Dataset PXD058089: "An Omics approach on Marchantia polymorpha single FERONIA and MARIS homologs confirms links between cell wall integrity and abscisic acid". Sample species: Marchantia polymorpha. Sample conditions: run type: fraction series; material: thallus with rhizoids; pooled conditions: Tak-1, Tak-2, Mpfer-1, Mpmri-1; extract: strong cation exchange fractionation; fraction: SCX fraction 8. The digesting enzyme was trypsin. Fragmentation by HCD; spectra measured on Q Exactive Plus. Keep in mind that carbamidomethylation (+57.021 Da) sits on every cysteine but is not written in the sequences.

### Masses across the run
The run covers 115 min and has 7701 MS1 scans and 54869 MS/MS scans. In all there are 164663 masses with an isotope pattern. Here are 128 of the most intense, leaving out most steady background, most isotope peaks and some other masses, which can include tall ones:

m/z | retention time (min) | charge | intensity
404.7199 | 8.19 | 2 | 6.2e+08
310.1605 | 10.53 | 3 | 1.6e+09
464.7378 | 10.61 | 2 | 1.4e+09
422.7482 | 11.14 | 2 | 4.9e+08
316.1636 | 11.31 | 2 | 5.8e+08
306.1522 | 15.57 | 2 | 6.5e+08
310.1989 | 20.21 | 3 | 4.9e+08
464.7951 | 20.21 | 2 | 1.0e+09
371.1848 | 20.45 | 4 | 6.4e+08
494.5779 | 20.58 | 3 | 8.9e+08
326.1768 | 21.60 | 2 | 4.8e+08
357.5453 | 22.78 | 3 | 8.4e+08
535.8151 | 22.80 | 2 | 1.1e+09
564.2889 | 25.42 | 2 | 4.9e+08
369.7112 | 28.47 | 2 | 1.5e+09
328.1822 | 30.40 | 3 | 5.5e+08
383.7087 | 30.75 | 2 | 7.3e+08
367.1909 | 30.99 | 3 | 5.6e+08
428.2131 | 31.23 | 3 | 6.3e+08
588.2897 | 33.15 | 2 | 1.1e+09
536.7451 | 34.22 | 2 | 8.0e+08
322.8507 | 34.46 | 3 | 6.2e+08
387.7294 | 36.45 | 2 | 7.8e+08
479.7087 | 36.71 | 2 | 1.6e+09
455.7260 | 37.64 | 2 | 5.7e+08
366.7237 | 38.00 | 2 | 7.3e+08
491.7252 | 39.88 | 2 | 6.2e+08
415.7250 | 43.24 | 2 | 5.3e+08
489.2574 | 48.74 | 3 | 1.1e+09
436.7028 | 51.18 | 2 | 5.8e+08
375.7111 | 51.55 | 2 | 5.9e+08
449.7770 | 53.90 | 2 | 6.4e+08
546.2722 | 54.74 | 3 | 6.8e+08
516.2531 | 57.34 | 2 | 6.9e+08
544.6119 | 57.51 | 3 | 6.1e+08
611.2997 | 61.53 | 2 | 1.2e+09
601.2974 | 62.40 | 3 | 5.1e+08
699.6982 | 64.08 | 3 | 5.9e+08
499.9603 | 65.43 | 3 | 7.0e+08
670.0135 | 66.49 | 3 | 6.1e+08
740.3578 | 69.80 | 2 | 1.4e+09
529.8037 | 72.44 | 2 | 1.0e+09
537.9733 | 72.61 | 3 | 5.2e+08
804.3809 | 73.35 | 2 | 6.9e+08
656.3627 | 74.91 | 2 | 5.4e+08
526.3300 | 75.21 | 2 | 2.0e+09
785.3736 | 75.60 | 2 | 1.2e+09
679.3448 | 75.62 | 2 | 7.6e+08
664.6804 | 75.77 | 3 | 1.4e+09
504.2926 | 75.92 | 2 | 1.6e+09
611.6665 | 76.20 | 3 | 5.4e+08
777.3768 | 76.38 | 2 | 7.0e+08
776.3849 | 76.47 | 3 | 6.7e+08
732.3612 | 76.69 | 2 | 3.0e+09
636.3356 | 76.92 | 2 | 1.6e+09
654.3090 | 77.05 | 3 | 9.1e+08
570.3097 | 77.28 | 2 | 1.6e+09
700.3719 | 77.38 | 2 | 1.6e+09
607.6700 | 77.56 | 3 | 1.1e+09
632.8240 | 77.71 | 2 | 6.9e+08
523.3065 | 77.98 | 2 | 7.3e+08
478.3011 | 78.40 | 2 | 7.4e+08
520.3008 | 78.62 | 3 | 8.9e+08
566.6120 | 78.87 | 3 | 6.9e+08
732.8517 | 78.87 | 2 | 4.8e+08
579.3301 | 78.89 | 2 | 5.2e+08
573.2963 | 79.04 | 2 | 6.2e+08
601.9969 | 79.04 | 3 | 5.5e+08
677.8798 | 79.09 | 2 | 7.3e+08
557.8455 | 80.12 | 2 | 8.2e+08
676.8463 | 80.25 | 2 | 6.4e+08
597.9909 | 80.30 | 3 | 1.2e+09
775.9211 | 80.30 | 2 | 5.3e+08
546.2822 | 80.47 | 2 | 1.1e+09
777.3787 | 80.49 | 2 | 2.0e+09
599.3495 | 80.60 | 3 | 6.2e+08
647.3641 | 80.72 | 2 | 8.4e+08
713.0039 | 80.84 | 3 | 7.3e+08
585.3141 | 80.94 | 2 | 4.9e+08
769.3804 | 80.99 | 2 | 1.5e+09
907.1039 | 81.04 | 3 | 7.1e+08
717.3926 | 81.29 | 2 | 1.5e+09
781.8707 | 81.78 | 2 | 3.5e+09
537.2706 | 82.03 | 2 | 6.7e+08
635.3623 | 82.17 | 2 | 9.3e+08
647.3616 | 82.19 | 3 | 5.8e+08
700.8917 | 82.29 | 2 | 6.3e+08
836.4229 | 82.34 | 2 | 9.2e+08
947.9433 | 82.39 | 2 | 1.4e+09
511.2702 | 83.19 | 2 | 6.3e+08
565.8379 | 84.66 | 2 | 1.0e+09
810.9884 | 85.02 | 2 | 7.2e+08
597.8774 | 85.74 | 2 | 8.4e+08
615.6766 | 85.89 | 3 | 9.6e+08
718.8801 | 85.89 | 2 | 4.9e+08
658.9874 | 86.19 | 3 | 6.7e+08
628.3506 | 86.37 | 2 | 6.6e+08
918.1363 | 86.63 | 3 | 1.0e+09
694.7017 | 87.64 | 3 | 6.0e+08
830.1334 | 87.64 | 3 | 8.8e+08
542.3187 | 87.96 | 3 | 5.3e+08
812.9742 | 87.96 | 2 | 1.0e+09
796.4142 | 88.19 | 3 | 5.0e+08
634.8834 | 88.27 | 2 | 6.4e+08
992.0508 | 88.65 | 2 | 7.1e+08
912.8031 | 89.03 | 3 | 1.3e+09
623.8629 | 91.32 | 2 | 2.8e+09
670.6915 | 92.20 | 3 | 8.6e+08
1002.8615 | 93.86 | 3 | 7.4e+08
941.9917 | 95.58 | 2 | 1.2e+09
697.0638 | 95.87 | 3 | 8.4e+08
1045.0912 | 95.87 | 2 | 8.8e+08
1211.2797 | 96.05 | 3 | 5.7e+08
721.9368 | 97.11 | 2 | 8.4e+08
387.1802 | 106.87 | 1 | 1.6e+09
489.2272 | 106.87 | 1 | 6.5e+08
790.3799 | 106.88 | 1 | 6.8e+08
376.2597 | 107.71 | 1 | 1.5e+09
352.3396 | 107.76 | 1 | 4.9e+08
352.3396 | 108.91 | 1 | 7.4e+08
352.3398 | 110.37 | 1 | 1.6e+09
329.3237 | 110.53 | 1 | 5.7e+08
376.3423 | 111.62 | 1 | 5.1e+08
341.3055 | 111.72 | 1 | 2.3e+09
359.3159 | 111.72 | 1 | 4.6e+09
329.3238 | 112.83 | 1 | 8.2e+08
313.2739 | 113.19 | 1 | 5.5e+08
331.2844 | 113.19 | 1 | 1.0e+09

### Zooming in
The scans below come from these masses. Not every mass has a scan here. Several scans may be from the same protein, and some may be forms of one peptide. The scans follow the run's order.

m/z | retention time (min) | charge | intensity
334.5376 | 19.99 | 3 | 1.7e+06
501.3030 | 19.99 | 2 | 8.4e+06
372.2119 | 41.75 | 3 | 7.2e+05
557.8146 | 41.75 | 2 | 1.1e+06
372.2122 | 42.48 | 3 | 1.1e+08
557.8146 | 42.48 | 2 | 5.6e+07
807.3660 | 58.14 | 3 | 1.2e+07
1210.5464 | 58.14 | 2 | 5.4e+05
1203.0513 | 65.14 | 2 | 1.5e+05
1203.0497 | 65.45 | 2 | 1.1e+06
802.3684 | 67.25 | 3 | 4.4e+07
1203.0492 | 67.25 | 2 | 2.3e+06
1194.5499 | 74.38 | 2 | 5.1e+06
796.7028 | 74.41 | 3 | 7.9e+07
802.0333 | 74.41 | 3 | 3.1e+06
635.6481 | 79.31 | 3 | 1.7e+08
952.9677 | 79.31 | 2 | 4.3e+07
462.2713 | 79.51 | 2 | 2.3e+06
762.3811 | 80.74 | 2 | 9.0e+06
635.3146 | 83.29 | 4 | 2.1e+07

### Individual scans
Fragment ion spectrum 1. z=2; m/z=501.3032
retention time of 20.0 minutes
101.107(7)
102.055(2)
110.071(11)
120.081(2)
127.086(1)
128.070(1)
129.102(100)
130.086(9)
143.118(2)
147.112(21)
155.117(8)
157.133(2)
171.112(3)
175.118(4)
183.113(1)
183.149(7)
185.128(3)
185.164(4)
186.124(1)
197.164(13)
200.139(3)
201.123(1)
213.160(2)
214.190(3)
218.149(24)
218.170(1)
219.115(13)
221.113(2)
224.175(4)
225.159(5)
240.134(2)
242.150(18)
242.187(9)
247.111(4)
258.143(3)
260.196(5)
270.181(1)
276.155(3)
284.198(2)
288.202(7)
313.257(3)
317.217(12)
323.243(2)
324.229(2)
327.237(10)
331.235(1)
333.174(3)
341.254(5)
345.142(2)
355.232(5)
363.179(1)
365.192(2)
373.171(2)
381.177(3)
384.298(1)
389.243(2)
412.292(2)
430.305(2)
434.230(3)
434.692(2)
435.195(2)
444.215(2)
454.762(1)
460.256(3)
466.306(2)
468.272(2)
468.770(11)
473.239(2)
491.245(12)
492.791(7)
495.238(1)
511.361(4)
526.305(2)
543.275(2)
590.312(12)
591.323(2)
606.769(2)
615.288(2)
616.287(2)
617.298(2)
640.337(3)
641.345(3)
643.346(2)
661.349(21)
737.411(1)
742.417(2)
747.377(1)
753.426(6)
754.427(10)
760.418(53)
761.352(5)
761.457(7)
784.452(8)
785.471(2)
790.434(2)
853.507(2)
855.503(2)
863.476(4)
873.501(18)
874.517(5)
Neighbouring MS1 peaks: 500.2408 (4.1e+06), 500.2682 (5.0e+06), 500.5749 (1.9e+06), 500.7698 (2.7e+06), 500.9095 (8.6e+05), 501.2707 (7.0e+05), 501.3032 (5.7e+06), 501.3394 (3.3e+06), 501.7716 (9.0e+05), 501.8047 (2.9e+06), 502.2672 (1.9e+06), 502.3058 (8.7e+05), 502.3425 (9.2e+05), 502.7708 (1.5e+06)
Marked peaks: y1+ +K at 147.11; y2+ +A at 218.15; y3+ +D at 333.17; y5+ +GT at 491.25; y6+ +V at 590.31; y7+ +A at 661.35; y8+ +V at 760.42; y9+ +I at 873.50; b2+ +KI at 242.19; b3+ +V at 341.25; b4+ +A at 412.29; b5+ +V at 511.36; b8+ +GTD at 784.45; y1-H2O+ at 129.10; y1-NH3+ at 130.09; y2-H2O+ at 200.14; y2-NH3+ at 201.12; y5-H2O+ at 473.24; y7-H2O+ at 643.35; b2-H2O+ at 224.18; b2-NH3+ at 225.16; b3-H2O+ at 323.24; b3-NH3+ at 324.23; a1+ at 101.11; a2+ at 214.19; a3+ at 313.26; a4+ at 384.30; parent-NH3++ at 492.79; VA-CO internal at 143.12; VA internal at 171.11; IV-CO internal at 185.16; IV internal at 213.16; VGT-H2O internal at 240.13; VGT internal at 258.14; VAV internal at 270.18; IVA internal at 284.20; GTDA internal at 345.14; VGTD internal at 373.17
Ranked matches:
  KIVAVGTDAK (99%)
Protein: Glycine cleavage system P protein (AXG93_1062s1130, A0A176W5Y8)

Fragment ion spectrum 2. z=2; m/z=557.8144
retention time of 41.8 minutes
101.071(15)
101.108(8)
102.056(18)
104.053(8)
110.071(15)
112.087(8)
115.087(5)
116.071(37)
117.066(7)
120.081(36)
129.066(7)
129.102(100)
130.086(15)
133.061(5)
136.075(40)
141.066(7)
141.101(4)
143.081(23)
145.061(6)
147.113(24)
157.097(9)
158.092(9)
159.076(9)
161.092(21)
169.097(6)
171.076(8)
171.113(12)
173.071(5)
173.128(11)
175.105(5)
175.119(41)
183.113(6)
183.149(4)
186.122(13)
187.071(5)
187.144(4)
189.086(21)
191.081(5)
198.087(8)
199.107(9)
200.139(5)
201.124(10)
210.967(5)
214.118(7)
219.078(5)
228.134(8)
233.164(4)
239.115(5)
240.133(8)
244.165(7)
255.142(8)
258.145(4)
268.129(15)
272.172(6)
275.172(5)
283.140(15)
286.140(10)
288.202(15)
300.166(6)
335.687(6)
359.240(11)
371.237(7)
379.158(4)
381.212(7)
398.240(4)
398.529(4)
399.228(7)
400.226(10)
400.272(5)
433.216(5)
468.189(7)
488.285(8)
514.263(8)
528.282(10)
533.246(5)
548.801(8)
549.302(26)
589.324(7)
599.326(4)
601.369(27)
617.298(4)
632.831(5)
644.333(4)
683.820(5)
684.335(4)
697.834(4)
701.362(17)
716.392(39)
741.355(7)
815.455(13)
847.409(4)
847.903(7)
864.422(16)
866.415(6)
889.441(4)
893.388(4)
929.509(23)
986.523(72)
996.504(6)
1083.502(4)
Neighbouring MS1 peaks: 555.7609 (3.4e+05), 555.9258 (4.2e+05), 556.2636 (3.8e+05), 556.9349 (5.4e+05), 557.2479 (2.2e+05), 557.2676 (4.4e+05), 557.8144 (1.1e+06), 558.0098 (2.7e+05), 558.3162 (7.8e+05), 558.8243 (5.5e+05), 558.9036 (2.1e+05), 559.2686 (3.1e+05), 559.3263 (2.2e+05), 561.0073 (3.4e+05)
Marked peaks: y1+ +R at 175.12; y2+ +L at 288.20; y3+ +A at 359.24; y4+ +E at 488.29; y5+ +I at 601.37; y6+ +D at 716.39; y7+ +V at 815.46; y8+ +N at 929.51; y9+ +G at 986.52; b2+ +KG at 186.12; b3+ +N at 300.17; b4+ +V at 399.23; b5+ +D at 514.26; y1-NH3+ at 158.09; b2-NH3+ at 169.10; b3-NH3+ at 283.14; a1+ at 101.11; a3+ at 272.17; a4+ at 371.24; parent-H2O++ at 548.80; parent-NH3++ at 549.30; imm E at 102.06; imm R-NH3 at 112.09
Ranked matches:
  KGNVDIEALR (99%)
Protein: Glycine cleavage system P protein (AXG93_1062s1130, A0A176W5Y8)

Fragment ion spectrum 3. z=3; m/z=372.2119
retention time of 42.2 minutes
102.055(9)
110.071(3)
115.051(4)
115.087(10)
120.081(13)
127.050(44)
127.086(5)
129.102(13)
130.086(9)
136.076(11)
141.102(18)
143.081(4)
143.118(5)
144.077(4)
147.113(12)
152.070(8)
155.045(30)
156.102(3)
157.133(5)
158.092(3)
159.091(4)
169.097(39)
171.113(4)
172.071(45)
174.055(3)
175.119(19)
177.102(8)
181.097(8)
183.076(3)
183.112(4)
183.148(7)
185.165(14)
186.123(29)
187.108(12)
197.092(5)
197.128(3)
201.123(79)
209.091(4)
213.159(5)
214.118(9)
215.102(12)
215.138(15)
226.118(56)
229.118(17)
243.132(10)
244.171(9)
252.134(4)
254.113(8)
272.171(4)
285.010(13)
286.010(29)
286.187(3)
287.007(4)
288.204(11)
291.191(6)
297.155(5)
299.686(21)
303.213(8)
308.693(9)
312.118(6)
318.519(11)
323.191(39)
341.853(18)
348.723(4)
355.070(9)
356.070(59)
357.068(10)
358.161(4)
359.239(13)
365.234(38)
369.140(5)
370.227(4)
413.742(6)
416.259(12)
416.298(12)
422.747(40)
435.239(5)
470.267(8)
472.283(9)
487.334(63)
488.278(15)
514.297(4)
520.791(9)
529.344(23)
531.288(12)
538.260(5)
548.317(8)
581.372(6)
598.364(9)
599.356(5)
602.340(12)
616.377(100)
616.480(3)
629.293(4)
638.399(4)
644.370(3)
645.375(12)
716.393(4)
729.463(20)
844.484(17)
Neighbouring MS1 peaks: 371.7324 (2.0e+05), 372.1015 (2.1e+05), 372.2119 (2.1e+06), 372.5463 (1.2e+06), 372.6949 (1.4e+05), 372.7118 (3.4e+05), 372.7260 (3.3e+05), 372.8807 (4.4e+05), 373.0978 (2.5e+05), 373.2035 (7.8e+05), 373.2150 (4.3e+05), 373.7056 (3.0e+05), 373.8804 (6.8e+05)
Marked peaks: y1+ +K at 147.11; y2+ +R at 303.21; y3+ +L at 416.30; y4+ +A at 487.33; y4++ at 244.17; y5+ +E at 616.38; y5++ at 308.69; y6+ +I at 729.46; y6++ at 365.23; y7+ +D at 844.48; y7++ at 422.75; y8++ +V at 472.28; b2+ +GN at 172.07; y1-H2O+ at 129.10; y1-NH3+ at 130.09; y2-NH3+ at 286.19; y5-H2O+ at 598.36; y5-NH3+ at 599.36; y5-H2O++ at 299.69; y7-H2O++ at 413.74; y9-NH3++ at 520.79; b2-NH3+ at 155.05; b3-NH3+ at 254.11; b4-NH3+ at 369.14; a2+ at 144.08; DIE internal at 358.16; imm E at 102.06
Ranked matches:
  GNVDIEALRK (99%)
Protein: Glycine cleavage system P protein (AXG93_1062s1130, A0A176W5Y8)

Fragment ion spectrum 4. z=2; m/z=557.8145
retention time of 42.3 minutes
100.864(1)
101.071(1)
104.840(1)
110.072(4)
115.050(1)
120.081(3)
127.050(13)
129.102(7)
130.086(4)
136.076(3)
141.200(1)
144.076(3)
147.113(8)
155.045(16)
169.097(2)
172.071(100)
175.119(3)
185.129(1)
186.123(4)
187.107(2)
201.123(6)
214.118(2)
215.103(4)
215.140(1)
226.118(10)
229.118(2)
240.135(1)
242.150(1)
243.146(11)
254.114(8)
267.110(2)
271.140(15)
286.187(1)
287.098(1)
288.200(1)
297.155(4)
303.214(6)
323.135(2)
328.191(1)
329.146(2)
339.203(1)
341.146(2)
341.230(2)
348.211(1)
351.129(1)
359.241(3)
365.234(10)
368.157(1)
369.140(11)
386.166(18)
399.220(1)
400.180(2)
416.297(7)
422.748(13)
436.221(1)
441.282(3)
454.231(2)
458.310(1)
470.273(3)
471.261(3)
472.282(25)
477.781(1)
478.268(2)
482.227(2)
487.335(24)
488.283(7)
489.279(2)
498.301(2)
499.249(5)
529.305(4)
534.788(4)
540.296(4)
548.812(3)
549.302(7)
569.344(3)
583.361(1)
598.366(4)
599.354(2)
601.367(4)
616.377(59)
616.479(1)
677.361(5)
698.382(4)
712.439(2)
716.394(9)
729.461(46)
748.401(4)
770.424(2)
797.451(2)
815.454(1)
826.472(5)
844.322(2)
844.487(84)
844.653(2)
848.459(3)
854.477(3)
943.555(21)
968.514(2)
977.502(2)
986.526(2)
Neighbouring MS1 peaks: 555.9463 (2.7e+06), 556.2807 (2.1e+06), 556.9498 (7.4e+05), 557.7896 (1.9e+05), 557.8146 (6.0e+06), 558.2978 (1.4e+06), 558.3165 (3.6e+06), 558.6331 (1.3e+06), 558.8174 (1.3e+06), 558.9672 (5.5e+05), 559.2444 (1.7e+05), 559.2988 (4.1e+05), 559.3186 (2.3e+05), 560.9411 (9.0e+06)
The same neutral mass as scan 3, in a different charge state and at about the same time. Recurring here: scan 3's y3+, y4+, y5+, y6+, y6++, y7+, y7++ and y8++.
Marked peaks: y1+ +K at 147.11; y2+ +R at 303.21; y3+ +L at 416.30; y4+ +A at 487.34; y5+ +E at 616.38; y6+ +I at 729.46; y6++ at 365.23; y7+ +D at 844.49; y7++ at 422.75; y8+ +V at 943.56; y8++ at 472.28; y9++ +N at 529.31; b2+ +GN at 172.07; b3+ +V at 271.14; b4+ +D at 386.17; b5+ +I at 499.25; b9+ at 968.51; y1-H2O+ at 129.10; y1-NH3+ at 130.09; y2-NH3+ at 286.19; y5-H2O+ at 598.37; y5-NH3+ at 599.35; y6-NH3+ at 712.44; y7-H2O+ at 826.47; b2-NH3+ at 155.05; b3-NH3+ at 254.11; b4-H2O+ at 368.16; b4-NH3+ at 369.14; b5-NH3+ at 482.23; a2+ at 144.08; a3+ at 243.15; parent-H2O++ at 548.81; parent-NH3++ at 549.30; AL internal at 185.13; NV-CO internal at 186.12; VD-CO internal at 187.11; DI-CO internal at 201.12; NV internal at 214.12; VD internal at 215.10; DI internal at 229.12; NVD internal at 329.15; ALR internal at 341.23; EALR internal at 470.27
Ranked matches:
  GNVDIEALRK (99%)
Protein: Glycine cleavage system P protein (AXG93_1062s1130, A0A176W5Y8)

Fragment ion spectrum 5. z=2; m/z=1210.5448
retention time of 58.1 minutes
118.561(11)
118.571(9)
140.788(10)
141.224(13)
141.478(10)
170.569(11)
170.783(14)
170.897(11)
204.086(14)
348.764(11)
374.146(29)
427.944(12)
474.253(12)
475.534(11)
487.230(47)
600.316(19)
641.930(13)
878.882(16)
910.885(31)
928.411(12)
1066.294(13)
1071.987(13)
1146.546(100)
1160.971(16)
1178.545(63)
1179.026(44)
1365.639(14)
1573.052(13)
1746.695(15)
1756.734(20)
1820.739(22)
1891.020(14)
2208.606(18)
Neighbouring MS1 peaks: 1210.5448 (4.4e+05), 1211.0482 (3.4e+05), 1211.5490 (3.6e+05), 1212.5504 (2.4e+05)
Marked peaks: y18+ at 1820.74; y18++ at 910.89; b3+ +NVC at 374.15; b4+ +I at 487.23; b5+ +I at 600.32; b13+ at 1365.64; y18-CH4SO++ at 878.88
Ranked matches:
  NVCIIPTSAHGTNPASAAM[Oxidation]CGM[Oxidation]K (60%)
Protein: Glycine cleavage system P protein (AXG93_1062s1130, A0A176W5Y8), if the peptide is right

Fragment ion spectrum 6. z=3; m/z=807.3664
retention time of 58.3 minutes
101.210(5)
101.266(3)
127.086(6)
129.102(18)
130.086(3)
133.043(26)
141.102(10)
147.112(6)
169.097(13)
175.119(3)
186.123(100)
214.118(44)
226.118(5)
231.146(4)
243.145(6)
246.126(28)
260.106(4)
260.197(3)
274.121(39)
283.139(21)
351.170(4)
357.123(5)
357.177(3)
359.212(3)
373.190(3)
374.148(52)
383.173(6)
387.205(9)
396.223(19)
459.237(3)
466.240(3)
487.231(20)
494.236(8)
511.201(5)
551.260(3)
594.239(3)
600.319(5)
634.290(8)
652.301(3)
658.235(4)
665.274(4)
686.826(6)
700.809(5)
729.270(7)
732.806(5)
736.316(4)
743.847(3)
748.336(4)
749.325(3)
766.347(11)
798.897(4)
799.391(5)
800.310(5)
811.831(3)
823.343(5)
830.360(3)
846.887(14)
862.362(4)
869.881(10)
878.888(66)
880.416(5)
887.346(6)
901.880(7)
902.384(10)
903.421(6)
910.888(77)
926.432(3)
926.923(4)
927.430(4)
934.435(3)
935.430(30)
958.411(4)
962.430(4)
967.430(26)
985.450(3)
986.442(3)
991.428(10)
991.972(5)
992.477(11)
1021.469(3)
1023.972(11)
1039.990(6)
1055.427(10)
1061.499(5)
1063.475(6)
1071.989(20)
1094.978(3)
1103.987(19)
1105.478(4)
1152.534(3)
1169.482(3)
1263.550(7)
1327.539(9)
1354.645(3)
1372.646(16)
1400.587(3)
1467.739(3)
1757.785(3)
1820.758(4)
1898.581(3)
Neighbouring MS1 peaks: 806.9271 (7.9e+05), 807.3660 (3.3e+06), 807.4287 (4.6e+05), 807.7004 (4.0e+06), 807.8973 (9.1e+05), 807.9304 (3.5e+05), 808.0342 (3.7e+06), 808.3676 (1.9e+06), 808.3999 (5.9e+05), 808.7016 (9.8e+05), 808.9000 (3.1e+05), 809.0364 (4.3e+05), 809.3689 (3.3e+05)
Marked peaks: y1+ +K at 147.11; y3+ +GM[Oxidation] at 351.17; y4+ +C at 511.20; y5+ +M[Oxidation] at 658.24; y6+ +A at 729.27; y7+ +A at 800.31; y8+ +S at 887.35; y10+ +PA at 1055.43; y11+ +N at 1169.48; y13+ +GT at 1327.54; y14++ +H at 732.81; y16++ +SA at 811.83; y17++ +T at 862.36; y18+ +P at 1820.76; y18++ at 910.89; y19++ +I at 967.43; y20++ +I at 1023.97; y21++ +C at 1103.99; b2+ +NV at 214.12; b3+ +C at 374.15; b4+ +I at 487.23; b5+ +I at 600.32; y1-H2O+ at 129.10; y1-NH3+ at 130.09; y5-CH4SO+ at 594.24; y6-CH4SO+ at 665.27; y8-CH4SO+ at 823.34; y10-CH4SO+ at 991.43; y11-CH4SO+ at 1105.48; y13-CH4SO+ at 1263.55; y14-CH4SO++ at 700.81; y17-CH4SO++ at 830.36; y18-CH4SO++ at 878.89; y18-H2O++ at 901.88; y18-NH3++ at 902.38; y19-CH4SO++ at 935.43; y20-CH4SO++ at 991.97; y21-CH4SO++ at 1071.99; y21-H2O++ at 1094.98; b3-NH3+ at 357.12; a2+ at 186.12; a4+ at 459.24; PA-CO internal at 141.10; PA internal at 169.10; CI-CO internal at 246.13; VC internal at 260.11; CI internal at 274.12; NPA internal at 283.14; PTSA internal at 357.18; VCI internal at 373.19; CII internal at 387.21; PTSAH internal at 494.24; PTSAHG internal at 551.26; imm C(cam) at 133.04; y20-CH4SO++ 13C at 992.48
Ranked matches:
  NVCIIPTSAHGTNPASAAM[Oxidation]CGM[Oxidation]K (99%)
Protein: Glycine cleavage system P protein (AXG93_1062s1130, A0A176W5Y8)
Another precursor seems to contribute: KNPDVVNVDGWSER, 2+, precursor 807.90. Ions: y1+ at 175.12; b2+ at 243.15; y5+ at 634.29; y6+ at 749.33; y8+ at 962.43; y9+ at 1061.50; y12+ at 1372.65

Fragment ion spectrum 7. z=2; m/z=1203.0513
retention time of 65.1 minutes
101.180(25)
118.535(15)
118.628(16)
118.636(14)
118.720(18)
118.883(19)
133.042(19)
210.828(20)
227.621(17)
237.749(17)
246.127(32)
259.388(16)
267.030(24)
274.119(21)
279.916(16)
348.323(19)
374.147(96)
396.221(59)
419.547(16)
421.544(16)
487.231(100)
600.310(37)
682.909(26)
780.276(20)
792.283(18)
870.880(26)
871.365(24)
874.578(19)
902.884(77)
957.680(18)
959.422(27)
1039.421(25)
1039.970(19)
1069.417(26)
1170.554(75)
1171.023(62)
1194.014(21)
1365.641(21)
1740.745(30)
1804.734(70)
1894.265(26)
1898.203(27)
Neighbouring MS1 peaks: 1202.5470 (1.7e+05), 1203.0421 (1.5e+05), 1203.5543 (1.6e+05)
Marked peaks: y10+ at 1039.42; y18+ at 1804.73; y18++ at 902.88; y19++ +I at 959.42; b3+ +NVC at 374.15; b4+ +I at 487.23; b5+ +I at 600.31; b13+ at 1365.64; y18-CH4SO++ at 870.88; parent-NH3++ at 1194.01; imm C(cam) at 133.04
Ranked matches:
  NVCIIPTSAHGTNPASAAM[Oxidation]CGMK isolated at M+1 (45%)
  NVCIIPTSAHGTNPASAAMCGM[Oxidation]K isolated at M+1 (15%)
Positional isomers that this scan does not fully resolve.
Protein: Glycine cleavage system P protein (AXG93_1062s1130, A0A176W5Y8), if the peptide is right

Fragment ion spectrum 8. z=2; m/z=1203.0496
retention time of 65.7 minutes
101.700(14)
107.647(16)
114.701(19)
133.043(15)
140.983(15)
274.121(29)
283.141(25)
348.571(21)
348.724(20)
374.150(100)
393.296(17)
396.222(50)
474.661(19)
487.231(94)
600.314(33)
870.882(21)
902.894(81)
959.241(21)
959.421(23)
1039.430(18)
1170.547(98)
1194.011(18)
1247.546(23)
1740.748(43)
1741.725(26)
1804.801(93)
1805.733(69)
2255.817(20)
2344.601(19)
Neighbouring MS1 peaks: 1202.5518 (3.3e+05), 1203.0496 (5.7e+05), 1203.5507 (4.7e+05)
Marked peaks: y10+ at 1039.43; y18+ at 1804.80; y18++ at 902.89; y19++ +I at 959.42; b3+ +NVC at 374.15; b4+ +I at 487.23; b5+ +I at 600.31; y13-CH4SO+ at 1247.55; parent-CH4SO++ at 1170.55; parent-NH3++ at 1194.01; CI internal at 274.12; NPA internal at 283.14; imm C(cam) at 133.04
Ranked matches:
  NVCIIPTSAHGTNPASAAM[Oxidation]CGMK isolated at M+1 (45%)
  NVCIIPTSAHGTNPASAAMCGM[Oxidation]K isolated at M+1 (15%)
Positional isomers that this scan does not fully resolve.
Protein: Glycine cleavage system P protein (AXG93_1062s1130, A0A176W5Y8), if the peptide is right

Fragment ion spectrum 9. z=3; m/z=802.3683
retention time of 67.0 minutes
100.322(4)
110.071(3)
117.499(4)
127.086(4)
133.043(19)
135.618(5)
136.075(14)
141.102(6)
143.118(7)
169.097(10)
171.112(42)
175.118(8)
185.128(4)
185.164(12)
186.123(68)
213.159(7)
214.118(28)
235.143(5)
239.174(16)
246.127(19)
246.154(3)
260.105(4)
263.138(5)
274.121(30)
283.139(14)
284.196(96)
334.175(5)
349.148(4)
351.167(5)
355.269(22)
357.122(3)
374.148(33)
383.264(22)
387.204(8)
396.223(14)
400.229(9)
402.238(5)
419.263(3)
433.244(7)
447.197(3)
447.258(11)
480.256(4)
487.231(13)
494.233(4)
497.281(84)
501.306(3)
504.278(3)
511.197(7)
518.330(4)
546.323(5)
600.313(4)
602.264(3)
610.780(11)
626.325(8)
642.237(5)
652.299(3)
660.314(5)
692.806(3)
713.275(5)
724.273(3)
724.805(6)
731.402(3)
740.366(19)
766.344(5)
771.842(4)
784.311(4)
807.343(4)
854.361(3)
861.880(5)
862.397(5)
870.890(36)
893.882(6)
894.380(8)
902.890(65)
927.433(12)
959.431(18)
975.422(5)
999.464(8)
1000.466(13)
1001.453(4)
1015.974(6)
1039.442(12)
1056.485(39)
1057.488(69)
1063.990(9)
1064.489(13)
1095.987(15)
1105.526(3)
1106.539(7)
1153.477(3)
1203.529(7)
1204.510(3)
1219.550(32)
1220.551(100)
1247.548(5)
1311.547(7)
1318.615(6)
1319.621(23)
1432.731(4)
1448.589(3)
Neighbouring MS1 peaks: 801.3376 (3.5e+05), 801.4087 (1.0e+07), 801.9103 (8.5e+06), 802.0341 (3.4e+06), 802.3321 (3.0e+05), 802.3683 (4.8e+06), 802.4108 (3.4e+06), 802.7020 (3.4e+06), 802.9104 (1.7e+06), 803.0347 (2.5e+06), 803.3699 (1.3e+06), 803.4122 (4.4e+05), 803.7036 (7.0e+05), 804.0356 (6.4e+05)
Marked peaks: y3+ +GM[Oxidation]K at 351.17; y4+ +C at 511.20; y5+ +M at 642.24; y6+ +A at 713.28; y7+ +A at 784.31; y10+ +PAS at 1039.44; y11+ +N at 1153.48; y13+ +GT at 1311.55; y14+ +H at 1448.59; y14++ at 724.81; y17++ +TSA at 854.36; y18++ +P at 902.89; y19++ +I at 959.43; y20++ +I at 1015.97; y21++ +C at 1095.99; b2+ +NV at 214.12; b3+ +C at 374.15; b4+ +I at 487.23; b5+ +I at 600.31; y4-CH4SO+ at 447.20; y8-CH4SO+ at 807.34; y13-CH4SO+ at 1247.55; y14-CH4SO++ at 692.81; y18-CH4SO++ at 870.89; y18-H2O++ at 893.88; y18-NH3++ at 894.38; y19-CH4SO++ at 927.43; y21-CH4SO++ at 1063.99; b3-NH3+ at 357.12; a2+ at 186.12; AAM internal at 274.12; NPA internal at 283.14; CII internal at 387.20; PTSAH internal at 494.23; imm H at 110.07; imm C(cam) at 133.04; y21-CH4SO++ 13C at 1064.49
Ranked matches:
  NVCIIPTSAHGTNPASAAMCGM[Oxidation]K isolated at M+1 (99%)
Protein: Glycine cleavage system P protein (AXG93_1062s1130, A0A176W5Y8)

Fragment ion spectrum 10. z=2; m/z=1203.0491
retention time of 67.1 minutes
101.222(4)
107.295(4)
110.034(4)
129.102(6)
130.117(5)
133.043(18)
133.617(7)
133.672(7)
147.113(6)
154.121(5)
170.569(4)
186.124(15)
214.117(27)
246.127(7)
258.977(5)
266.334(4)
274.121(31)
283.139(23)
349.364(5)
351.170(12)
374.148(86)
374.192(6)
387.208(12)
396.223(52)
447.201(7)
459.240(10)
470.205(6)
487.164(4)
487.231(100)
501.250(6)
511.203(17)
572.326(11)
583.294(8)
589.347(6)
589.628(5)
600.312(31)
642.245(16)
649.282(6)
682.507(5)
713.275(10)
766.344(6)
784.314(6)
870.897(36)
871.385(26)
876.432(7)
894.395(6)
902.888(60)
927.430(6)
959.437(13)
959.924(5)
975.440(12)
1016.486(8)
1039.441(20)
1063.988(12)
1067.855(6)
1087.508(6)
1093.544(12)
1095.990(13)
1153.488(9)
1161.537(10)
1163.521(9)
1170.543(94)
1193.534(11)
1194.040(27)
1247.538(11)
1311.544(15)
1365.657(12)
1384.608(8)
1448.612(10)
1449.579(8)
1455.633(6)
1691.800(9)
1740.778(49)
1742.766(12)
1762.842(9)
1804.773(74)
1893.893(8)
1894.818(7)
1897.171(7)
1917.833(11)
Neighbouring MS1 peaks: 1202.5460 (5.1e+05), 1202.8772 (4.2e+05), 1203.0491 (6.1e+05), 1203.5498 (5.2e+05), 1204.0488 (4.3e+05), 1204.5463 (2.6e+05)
Marked peaks: y1+ +K at 147.11; y3+ +GM[Oxidation] at 351.17; y4+ +C at 511.20; y5+ +M at 642.25; y6+ +A at 713.28; y7+ +A at 784.31; y10+ +PAS at 1039.44; y11+ +N at 1153.49; y13+ +GT at 1311.54; y14+ +H at 1448.61; y18+ at 1804.77; y18++ at 902.89; y19+ +I at 1917.83; y19++ at 959.44; y21++ +CI at 1095.99; b2+ +NV at 214.12; b3+ +C at 374.15; b4+ +I at 487.23; b5+ +I at 600.31; b10+ at 1093.54; b13+ +GTN at 1365.66; b17+ at 1691.80; b18+ +A at 1762.84; b19+ +M at 1893.89; y1-H2O+ at 129.10; y4-CH4SO+ at 447.20; y6-CH4SO+ at 649.28; y10-CH4SO+ at 975.44; y14-CH4SO+ at 1384.61; y18-CH4SO+ at 1740.78; y18-CH4SO++ at 870.90; y18-NH3++ at 894.40; y19-CH4SO++ at 927.43; y21-CH4SO++ at 1063.99; b4-NH3+ at 470.21; b5-NH3+ at 583.29; a2+ at 186.12; a4+ at 459.24; a5+ at 572.33; parent-CH4SO++ at 1170.54; parent-H2O++ at 1193.53; parent-NH3++ at 1194.04; CI-CO internal at 246.13; CI internal at 274.12; NPA internal at 283.14; CII internal at 387.21; imm C(cam) at 133.04
Ranked matches:
  NVCIIPTSAHGTNPASAAMCGM[Oxidation]K isolated at M+1 (99%)
Protein: Glycine cleavage system P protein (AXG93_1062s1130, A0A176W5Y8)

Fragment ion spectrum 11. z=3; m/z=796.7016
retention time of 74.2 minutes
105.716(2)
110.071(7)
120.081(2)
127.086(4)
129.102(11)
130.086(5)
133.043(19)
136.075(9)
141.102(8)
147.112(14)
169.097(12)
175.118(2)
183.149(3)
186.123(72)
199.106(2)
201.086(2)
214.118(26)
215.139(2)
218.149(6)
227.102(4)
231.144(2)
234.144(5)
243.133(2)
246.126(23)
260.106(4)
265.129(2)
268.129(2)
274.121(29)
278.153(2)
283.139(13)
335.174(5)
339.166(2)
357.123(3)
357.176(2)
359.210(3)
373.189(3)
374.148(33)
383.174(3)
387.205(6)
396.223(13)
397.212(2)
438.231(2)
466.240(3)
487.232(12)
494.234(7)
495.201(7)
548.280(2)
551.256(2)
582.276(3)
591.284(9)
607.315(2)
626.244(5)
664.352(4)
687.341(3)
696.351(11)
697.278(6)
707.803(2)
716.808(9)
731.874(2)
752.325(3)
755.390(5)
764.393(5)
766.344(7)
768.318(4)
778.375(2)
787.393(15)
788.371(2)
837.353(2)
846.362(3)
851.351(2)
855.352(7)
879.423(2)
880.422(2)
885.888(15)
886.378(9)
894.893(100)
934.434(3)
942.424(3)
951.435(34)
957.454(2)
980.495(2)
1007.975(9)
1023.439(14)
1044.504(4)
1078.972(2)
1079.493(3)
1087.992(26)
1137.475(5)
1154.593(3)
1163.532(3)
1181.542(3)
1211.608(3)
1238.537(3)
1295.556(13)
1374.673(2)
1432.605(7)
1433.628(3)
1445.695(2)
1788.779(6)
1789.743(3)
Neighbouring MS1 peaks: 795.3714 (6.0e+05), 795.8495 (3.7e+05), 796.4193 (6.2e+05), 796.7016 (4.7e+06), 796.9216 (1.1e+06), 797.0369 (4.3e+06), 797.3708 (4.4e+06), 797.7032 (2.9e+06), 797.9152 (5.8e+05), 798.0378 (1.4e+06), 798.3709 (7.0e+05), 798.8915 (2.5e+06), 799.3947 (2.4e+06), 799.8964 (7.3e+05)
Against scan 6, the neutral mass is about 31.99 Da lighter. The peaks in common include scan 6's b2+, b3+, b4+ and y1+. Moved by the same mass: scan 6's y5+ to 626.24, y6+ to 697.28, y7+ to 768.32, y8+ to 855.35, y10+ to 1023.44.
Marked peaks: y1+ +K at 147.11; y2+ +M at 278.15; y3+ +G at 335.17; y4+ +C at 495.20; y5+ +M at 626.24; y6+ +A at 697.28; y7+ +A at 768.32; y8+ +S at 855.35; y10+ +PA at 1023.44; y11+ +N at 1137.48; y12+ +T at 1238.54; y13+ +G at 1295.56; y14+ +H at 1432.61; y14++ at 716.81; y15++ +A at 752.33; y17++ +TS at 846.36; y18+ +P at 1788.78; y18++ at 894.89; y19++ +I at 951.44; y20++ +I at 1007.98; y21++ +C at 1087.99; b2+ +NV at 214.12; b3+ +C at 374.15; b4+ +I at 487.23; y1-H2O+ at 129.10; y1-NH3+ at 130.09; y14-H2O++ at 707.80; y18-H2O++ at 885.89; y18-NH3++ at 886.38; y19-H2O++ at 942.42; b3-NH3+ at 357.12; a2+ at 186.12; PA-CO internal at 141.10; PA internal at 169.10; PT internal at 199.11; CI-CO internal at 246.13; VC internal at 260.11; CI internal at 274.12; NPA internal at 283.14; PTSA internal at 357.18; VCI internal at 373.19; CII internal at 387.21; PTSAH internal at 494.23; PTSAHG internal at 551.26; imm H at 110.07; imm C(cam) at 133.04
Ranked matches:
  NVCIIPTSAHGTNPASAAMCGMK (99%)
Protein: Glycine cleavage system P protein (AXG93_1062s1130, A0A176W5Y8)

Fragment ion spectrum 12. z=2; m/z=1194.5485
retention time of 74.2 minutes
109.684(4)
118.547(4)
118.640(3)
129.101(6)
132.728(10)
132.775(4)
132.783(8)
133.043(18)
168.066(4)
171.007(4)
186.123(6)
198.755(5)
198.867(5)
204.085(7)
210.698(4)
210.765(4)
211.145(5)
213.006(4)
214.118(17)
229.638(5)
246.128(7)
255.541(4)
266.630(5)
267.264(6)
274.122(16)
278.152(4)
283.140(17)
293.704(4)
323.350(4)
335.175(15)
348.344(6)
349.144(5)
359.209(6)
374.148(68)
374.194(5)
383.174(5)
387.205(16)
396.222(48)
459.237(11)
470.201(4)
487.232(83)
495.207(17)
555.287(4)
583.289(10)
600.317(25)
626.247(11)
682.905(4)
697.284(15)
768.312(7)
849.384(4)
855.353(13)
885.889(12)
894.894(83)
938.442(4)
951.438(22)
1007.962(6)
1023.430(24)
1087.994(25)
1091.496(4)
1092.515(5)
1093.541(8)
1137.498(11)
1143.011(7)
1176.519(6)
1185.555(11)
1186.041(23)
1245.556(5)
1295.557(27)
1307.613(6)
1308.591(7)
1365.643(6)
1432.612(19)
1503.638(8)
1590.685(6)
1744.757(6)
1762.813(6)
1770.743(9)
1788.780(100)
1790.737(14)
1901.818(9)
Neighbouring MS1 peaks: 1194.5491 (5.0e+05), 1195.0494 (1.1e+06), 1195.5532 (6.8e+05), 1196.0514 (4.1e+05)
The same neutral mass as scan 11, in a different charge state and at about the same time. Recurring here: scan 11's y11+, y13+, y14+, y18+, y18++, y19++, y20++ and y21++.
Marked peaks: y2+ +MK at 278.15; y3+ +G at 335.18; y4+ +C at 495.21; y5+ +M at 626.25; y6+ +A at 697.28; y7+ +A at 768.31; y8+ +S at 855.35; y10+ +PA at 1023.43; y11+ +N at 1137.50; y13+ +GT at 1295.56; y14+ +H at 1432.61; y15+ +A at 1503.64; y16+ +S at 1590.69; y18+ +PT at 1788.78; y18++ at 894.89; y19++ +I at 951.44; y20++ +I at 1007.96; y21++ +C at 1087.99; b2+ +NV at 214.12; b3+ +C at 374.15; b4+ +I at 487.23; b5+ +I at 600.32; b10+ at 1093.54; b13+ +GTN at 1365.64; y1-H2O+ at 129.10; y18-H2O+ at 1770.74; y18-H2O++ at 885.89; b4-NH3+ at 470.20; b5-NH3+ at 583.29; b19-H2O++ at 938.44; a2+ at 186.12; a4+ at 459.24; parent-H2O++ at 1185.56; parent-NH3++ at 1186.04; IP internal at 211.15; CI-CO internal at 246.13; CI internal at 274.12; NPA internal at 283.14; CII internal at 387.21; imm C(cam) at 133.04
Ranked matches:
  NVCIIPTSAHGTNPASAAMCGMK (99%)
Protein: Glycine cleavage system P protein (AXG93_1062s1130, A0A176W5Y8)

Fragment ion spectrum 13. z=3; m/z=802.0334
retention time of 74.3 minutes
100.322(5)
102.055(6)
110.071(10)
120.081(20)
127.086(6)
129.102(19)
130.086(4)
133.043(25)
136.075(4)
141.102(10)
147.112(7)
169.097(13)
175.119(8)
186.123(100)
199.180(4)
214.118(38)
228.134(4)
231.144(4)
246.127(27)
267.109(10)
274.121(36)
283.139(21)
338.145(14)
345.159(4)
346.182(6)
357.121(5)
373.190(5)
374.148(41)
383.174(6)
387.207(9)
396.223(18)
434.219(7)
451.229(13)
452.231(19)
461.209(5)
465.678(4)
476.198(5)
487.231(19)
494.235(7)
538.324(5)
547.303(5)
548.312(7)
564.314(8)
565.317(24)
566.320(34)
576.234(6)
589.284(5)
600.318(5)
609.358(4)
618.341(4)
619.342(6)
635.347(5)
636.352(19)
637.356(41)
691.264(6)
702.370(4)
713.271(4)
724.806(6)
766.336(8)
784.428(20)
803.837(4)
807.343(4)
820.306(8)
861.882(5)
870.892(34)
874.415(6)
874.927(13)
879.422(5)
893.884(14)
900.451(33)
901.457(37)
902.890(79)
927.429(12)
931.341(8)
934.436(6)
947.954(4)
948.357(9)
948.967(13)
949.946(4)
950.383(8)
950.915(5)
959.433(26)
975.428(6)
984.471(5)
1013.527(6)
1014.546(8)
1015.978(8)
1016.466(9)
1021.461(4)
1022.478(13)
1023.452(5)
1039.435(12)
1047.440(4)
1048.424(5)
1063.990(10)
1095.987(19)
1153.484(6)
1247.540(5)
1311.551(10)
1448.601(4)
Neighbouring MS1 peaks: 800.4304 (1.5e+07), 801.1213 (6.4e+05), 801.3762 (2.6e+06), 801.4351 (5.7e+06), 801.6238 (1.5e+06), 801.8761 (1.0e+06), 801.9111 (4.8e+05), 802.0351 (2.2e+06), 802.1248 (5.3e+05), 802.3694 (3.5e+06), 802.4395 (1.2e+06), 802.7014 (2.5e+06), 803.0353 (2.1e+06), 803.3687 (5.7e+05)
Compared with scan 6, this peptide measures about 16.00 Da lighter. The peaks in common include scan 6's b2+, b3+, b4+, b5+ and y1+. Moved by the same mass, divided by the ion's charge: that scan's y6+ to 713.27, y10+ to 1039.44, y11+ to 1153.48, y13+ to 1311.55, y14++ to 724.81.
Marked peaks: y1+ +K at 147.11; y6+ at 713.27; y10+ at 1039.44; y11+ +N at 1153.48; y13+ +GT at 1311.55; y14+ +H at 1448.60; y14++ at 724.81; y16++ +SA at 803.84; y18++ +PT at 902.89; y19++ +I at 959.43; y20++ +I at 1015.98; y21++ +C at 1095.99; b2+ +NV at 214.12; b3+ +C at 374.15; b4+ +I at 487.23; b5+ +I at 600.32; y1-H2O+ at 129.10; y1-NH3+ at 130.09; y8-CH4SO+ at 807.34; y13-CH4SO+ at 1247.54; y18-CH4SO++ at 870.89; y18-H2O++ at 893.88; y19-CH4SO++ at 927.43; y19-NH3++ at 950.92; y21-CH4SO++ at 1063.99; b3-NH3+ at 357.12; a2+ at 186.12; NPA internal at 283.14; VCI internal at 373.19; CII internal at 387.21; PTSAH internal at 494.24; imm H at 110.07; imm C(cam) at 133.04
Ranked matches:
  NVCIIPTSAHGTNPASAAM[Oxidation]CGMK (70%)
  NVCIIPTSAHGTNPASAAMCGM[Oxidation]K (25%)
Positional isomers that this scan does not fully resolve.
Protein: Glycine cleavage system P protein (AXG93_1062s1130, A0A176W5Y8)

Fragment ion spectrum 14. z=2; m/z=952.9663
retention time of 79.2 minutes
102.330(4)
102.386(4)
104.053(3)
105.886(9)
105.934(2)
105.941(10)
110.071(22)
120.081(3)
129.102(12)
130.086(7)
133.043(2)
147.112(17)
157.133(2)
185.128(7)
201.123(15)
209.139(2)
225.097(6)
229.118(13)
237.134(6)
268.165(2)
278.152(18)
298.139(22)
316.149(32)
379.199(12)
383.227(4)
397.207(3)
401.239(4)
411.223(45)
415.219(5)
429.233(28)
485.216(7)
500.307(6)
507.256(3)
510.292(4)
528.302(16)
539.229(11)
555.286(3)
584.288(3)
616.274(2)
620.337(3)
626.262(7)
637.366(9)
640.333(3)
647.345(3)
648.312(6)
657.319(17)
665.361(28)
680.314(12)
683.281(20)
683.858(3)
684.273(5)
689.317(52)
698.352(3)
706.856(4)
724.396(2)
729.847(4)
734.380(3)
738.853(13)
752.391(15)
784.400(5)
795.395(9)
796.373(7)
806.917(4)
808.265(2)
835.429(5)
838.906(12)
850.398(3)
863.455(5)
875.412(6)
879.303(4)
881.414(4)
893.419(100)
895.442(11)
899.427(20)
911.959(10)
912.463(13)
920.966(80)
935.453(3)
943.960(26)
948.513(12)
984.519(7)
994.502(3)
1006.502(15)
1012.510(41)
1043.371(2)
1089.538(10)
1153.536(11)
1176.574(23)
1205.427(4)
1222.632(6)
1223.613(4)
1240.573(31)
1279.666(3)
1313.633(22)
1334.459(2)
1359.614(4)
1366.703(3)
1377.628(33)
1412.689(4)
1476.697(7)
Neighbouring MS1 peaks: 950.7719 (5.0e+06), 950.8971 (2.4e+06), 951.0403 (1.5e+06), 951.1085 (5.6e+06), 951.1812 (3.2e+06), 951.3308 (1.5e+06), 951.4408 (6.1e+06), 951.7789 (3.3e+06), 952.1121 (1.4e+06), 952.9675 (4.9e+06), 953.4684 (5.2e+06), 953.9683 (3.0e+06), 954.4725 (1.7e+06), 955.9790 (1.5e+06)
Marked peaks: y1+ +K at 147.11; y2+ +M at 278.15; y3+ +T at 379.20; y4+ +C at 539.23; y5+ +S at 626.26; y6+ +G at 683.28; y7+ +L at 796.37; y8+ +P at 893.42; y9+ +I at 1006.50; y10+ +M[Oxidation] at 1153.54; y11+ +S at 1240.57; y12+ +H at 1377.63; y12++ at 689.32; y13+ +V at 1476.70; y13++ at 738.85; y14++ +L at 795.40; y15++ +S at 838.91; b2+ +DL at 229.12; b3+ +S at 316.15; b4+ +L at 429.23; b5+ +V at 528.30; b6+ +H at 665.36; b7+ +S at 752.39; b8+ +M[Oxidation] at 899.43; b9+ +I at 1012.51; b10++ +P at 555.29; b12+ +LG at 1279.67; b12++ at 640.33; b13+ +S at 1366.70; b13++ at 683.86; y1-H2O+ at 129.10; y1-NH3+ at 130.09; y8-H2O+ at 875.41; y10-CH4SO+ at 1089.54; y11-CH4SO+ at 1176.57; y12-CH4SO+ at 1313.63; y12-H2O+ at 1359.61; y12-CH4SO++ at 657.32; y12-H2O++ at 680.31; y13-CH4SO+ at 1412.69; y13-CH4SO++ at 706.86; y13-H2O++ at 729.85; b3-H2O+ at 298.14; b4-H2O+ at 411.22; b5-H2O+ at 510.29; b6-H2O+ at 647.35; b7-H2O+ at 734.38; b8-CH4SO+ at 835.43; b8-H2O+ at 881.41; b9-CH4SO+ at 948.51; b9-H2O+ at 994.50; a2+ at 201.12; a4+ at 401.24; a5+ at 500.31; a6+ at 637.37; a7+ at 724.40; a9+ at 984.52; parent-CH4SO++ at 920.97; parent-H2O++ at 943.96; VH-CO internal at 209.14; HS internal at 225.10; VH internal at 237.13; PLG internal at 268.17; HSM[Oxidation]I internal at 485.22; PLGSCT internal at 616.27; imm M at 104.05; imm H at 110.07; imm C(cam) at 133.04
Ranked matches:
  DLSLVHSM[Oxidation]IPLGSCTMK (99%)
Protein: Glycine cleavage system P protein (AXG93_1062s1130, A0A176W5Y8)

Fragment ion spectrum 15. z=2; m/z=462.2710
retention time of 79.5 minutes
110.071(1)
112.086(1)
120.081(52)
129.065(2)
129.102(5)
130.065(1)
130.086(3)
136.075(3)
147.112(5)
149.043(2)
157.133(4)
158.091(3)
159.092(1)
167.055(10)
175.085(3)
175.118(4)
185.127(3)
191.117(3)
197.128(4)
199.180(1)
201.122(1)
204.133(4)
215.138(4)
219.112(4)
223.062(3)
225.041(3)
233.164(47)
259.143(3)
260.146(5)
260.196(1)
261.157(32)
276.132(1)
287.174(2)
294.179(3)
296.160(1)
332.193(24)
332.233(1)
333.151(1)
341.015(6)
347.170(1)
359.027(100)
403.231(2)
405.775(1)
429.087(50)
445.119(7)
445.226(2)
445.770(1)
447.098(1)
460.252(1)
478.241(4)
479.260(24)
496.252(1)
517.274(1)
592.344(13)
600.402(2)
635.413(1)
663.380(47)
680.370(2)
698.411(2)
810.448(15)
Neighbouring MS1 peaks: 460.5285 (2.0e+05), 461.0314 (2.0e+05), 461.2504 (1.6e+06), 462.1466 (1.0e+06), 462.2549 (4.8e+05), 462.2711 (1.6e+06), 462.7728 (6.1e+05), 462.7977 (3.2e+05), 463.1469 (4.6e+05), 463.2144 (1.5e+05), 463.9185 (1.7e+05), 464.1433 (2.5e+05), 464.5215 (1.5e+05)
Marked peaks: y1+ +K at 147.11; y2+ +G at 204.13; y5+ +FAG at 479.26; y8+ +FAI at 810.45; b2+ +LF at 261.16; b3+ +A at 332.19; b5+ +IF at 592.34; b6+ +A at 663.38; y1-H2O+ at 129.10; y1-NH3+ at 130.09; a2+ at 233.16; AG internal at 129.07; AI-CO internal at 157.13; AI internal at 185.13; FA-CO internal at 191.12; FA internal at 219.11; FAG internal at 276.13; FAGG internal at 333.15; AIFA internal at 403.23; imm F at 120.08
Ranked matches:
  LFAIFAGGK (99%)
Protein: Glycine cleavage system P protein (AXG93_1062s1130, A0A176W5Y8)

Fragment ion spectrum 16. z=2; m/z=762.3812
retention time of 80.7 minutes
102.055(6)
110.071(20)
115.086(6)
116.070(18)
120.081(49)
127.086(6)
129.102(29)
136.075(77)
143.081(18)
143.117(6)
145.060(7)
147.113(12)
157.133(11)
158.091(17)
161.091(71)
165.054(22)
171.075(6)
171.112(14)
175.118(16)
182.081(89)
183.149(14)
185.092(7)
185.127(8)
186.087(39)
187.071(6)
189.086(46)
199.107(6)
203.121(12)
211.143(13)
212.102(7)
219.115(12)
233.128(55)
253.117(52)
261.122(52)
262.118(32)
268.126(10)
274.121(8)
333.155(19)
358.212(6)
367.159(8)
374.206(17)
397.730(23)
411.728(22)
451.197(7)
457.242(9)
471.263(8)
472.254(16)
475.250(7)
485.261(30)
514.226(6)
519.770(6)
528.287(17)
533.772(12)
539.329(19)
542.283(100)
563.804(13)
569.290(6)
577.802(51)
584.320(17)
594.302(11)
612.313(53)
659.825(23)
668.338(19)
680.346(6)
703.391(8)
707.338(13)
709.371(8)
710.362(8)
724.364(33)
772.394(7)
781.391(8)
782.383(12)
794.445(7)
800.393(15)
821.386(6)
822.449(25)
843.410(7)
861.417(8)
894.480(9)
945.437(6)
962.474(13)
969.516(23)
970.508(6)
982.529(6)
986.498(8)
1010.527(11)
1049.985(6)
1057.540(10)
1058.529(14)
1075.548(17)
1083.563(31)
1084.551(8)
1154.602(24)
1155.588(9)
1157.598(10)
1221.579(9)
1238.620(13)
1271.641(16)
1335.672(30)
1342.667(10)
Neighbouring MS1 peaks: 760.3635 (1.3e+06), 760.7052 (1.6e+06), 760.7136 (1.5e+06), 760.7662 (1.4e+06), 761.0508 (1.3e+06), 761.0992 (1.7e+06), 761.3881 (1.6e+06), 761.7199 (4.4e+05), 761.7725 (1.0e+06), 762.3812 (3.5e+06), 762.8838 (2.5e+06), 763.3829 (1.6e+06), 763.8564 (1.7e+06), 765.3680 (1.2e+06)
Marked peaks: y1+ +Y at 182.08; y2+ +A at 253.12; y3+ +N at 367.16; y4+ +F at 514.23; y6+ +PI at 724.36; y7+ +H at 861.42; y8+ +T at 962.47; y9+ +L at 1075.55; y10+ +Y at 1238.62; y11+ +P at 1335.67; y11++ at 668.34; b2+ +TS at 189.09; b7+ at 800.39; b9+ +PI at 1010.53; b10+ +F at 1157.60; b11+ +N at 1271.64; b12+ +A at 1342.67; y6-NH3+ at 707.34; y8-NH3+ at 945.44; y9-H2O+ at 1057.54; y9-NH3+ at 1058.53; y10-NH3+ at 1221.58; y11-NH3++ at 659.83; b2-H2O+ at 171.08; b3-H2O+ at 268.13; b7-H2O+ at 782.38; a2+ at 161.09; a7+ at 772.39; a9+ at 982.53; FNA internal at 333.16; PIF internal at 358.21; PYL internal at 374.21; PIFN internal at 472.25; PYLT internal at 475.25; PYLTH internal at 612.31; imm H at 110.07; imm F at 120.08; imm Y at 136.08
Ranked matches:
  TSPYLTHPIFNAY (99%)
Protein: Glycine cleavage system P protein (AXG93_1062s1130, A0A176W5Y8)

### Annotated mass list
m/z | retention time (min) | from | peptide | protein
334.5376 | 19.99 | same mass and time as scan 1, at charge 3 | KIVAVGTDAK | Glycine cleavage system P protein (A0A176W5Y8)
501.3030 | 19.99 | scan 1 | KIVAVGTDAK | Glycine cleavage system P protein (A0A176W5Y8)
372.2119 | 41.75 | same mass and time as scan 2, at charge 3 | KGNVDIEALR | Glycine cleavage system P protein (A0A176W5Y8)
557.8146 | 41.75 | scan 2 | KGNVDIEALR | Glycine cleavage system P protein (A0A176W5Y8)
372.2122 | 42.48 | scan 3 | GNVDIEALRK | Glycine cleavage system P protein (A0A176W5Y8)
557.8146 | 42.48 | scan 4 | GNVDIEALRK | Glycine cleavage system P protein (A0A176W5Y8)
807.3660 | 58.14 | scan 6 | NVCIIPTSAHGTNPASAAM[Oxidation]CGM[Oxidation]K | Glycine cleavage system P protein (A0A176W5Y8)
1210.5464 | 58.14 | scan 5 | NVCIIPTSAHGTNPASAAM[Oxidation]CGM[Oxidation]K (uncertain) | Glycine cleavage system P protein (A0A176W5Y8), if the peptide is right
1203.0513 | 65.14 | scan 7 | NVCIIPTSAHGTNPASAAM[Oxidation]CGMK isolated at M+1 (only a guess) | Glycine cleavage system P protein (A0A176W5Y8), if the peptide is right
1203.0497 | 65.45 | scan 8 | NVCIIPTSAHGTNPASAAM[Oxidation]CGMK isolated at M+1 (only a guess) | Glycine cleavage system P protein (A0A176W5Y8), if the peptide is right
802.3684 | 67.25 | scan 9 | NVCIIPTSAHGTNPASAAMCGM[Oxidation]K isolated at M+1 | Glycine cleavage system P protein (A0A176W5Y8)
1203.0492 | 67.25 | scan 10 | NVCIIPTSAHGTNPASAAMCGM[Oxidation]K isolated at M+1 | Glycine cleavage system P protein (A0A176W5Y8)
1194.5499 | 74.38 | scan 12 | NVCIIPTSAHGTNPASAAMCGMK | Glycine cleavage system P protein (A0A176W5Y8)
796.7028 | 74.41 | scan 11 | NVCIIPTSAHGTNPASAAMCGMK | Glycine cleavage system P protein (A0A176W5Y8)
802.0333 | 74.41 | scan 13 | NVCIIPTSAHGTNPASAAM[Oxidation]CGMK (site uncertain) | Glycine cleavage system P protein (A0A176W5Y8)
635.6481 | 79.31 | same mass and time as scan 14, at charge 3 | DLSLVHSM[Oxidation]IPLGSCTMK | Glycine cleavage system P protein (A0A176W5Y8)
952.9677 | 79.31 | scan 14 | DLSLVHSM[Oxidation]IPLGSCTMK | Glycine cleavage system P protein (A0A176W5Y8)
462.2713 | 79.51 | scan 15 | LFAIFAGGK | Glycine cleavage system P protein (A0A176W5Y8)
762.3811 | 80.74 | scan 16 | TSPYLTHPIFNAY | Glycine cleavage system P protein (A0A176W5Y8)
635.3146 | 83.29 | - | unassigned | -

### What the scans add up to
- Scans 1, 2, 3, 4, 6, 9, 10, 11, 12, 13, 14, 15 and 16: 7 peptides of Glycine cleavage system P protein (AXG93_1062s1130, A0A176W5Y8). These scans cover residues 510-518, 542-554, 571-587 and 668-709 of its 1043 residues. Scans 5, 7 and 8 may belong here too.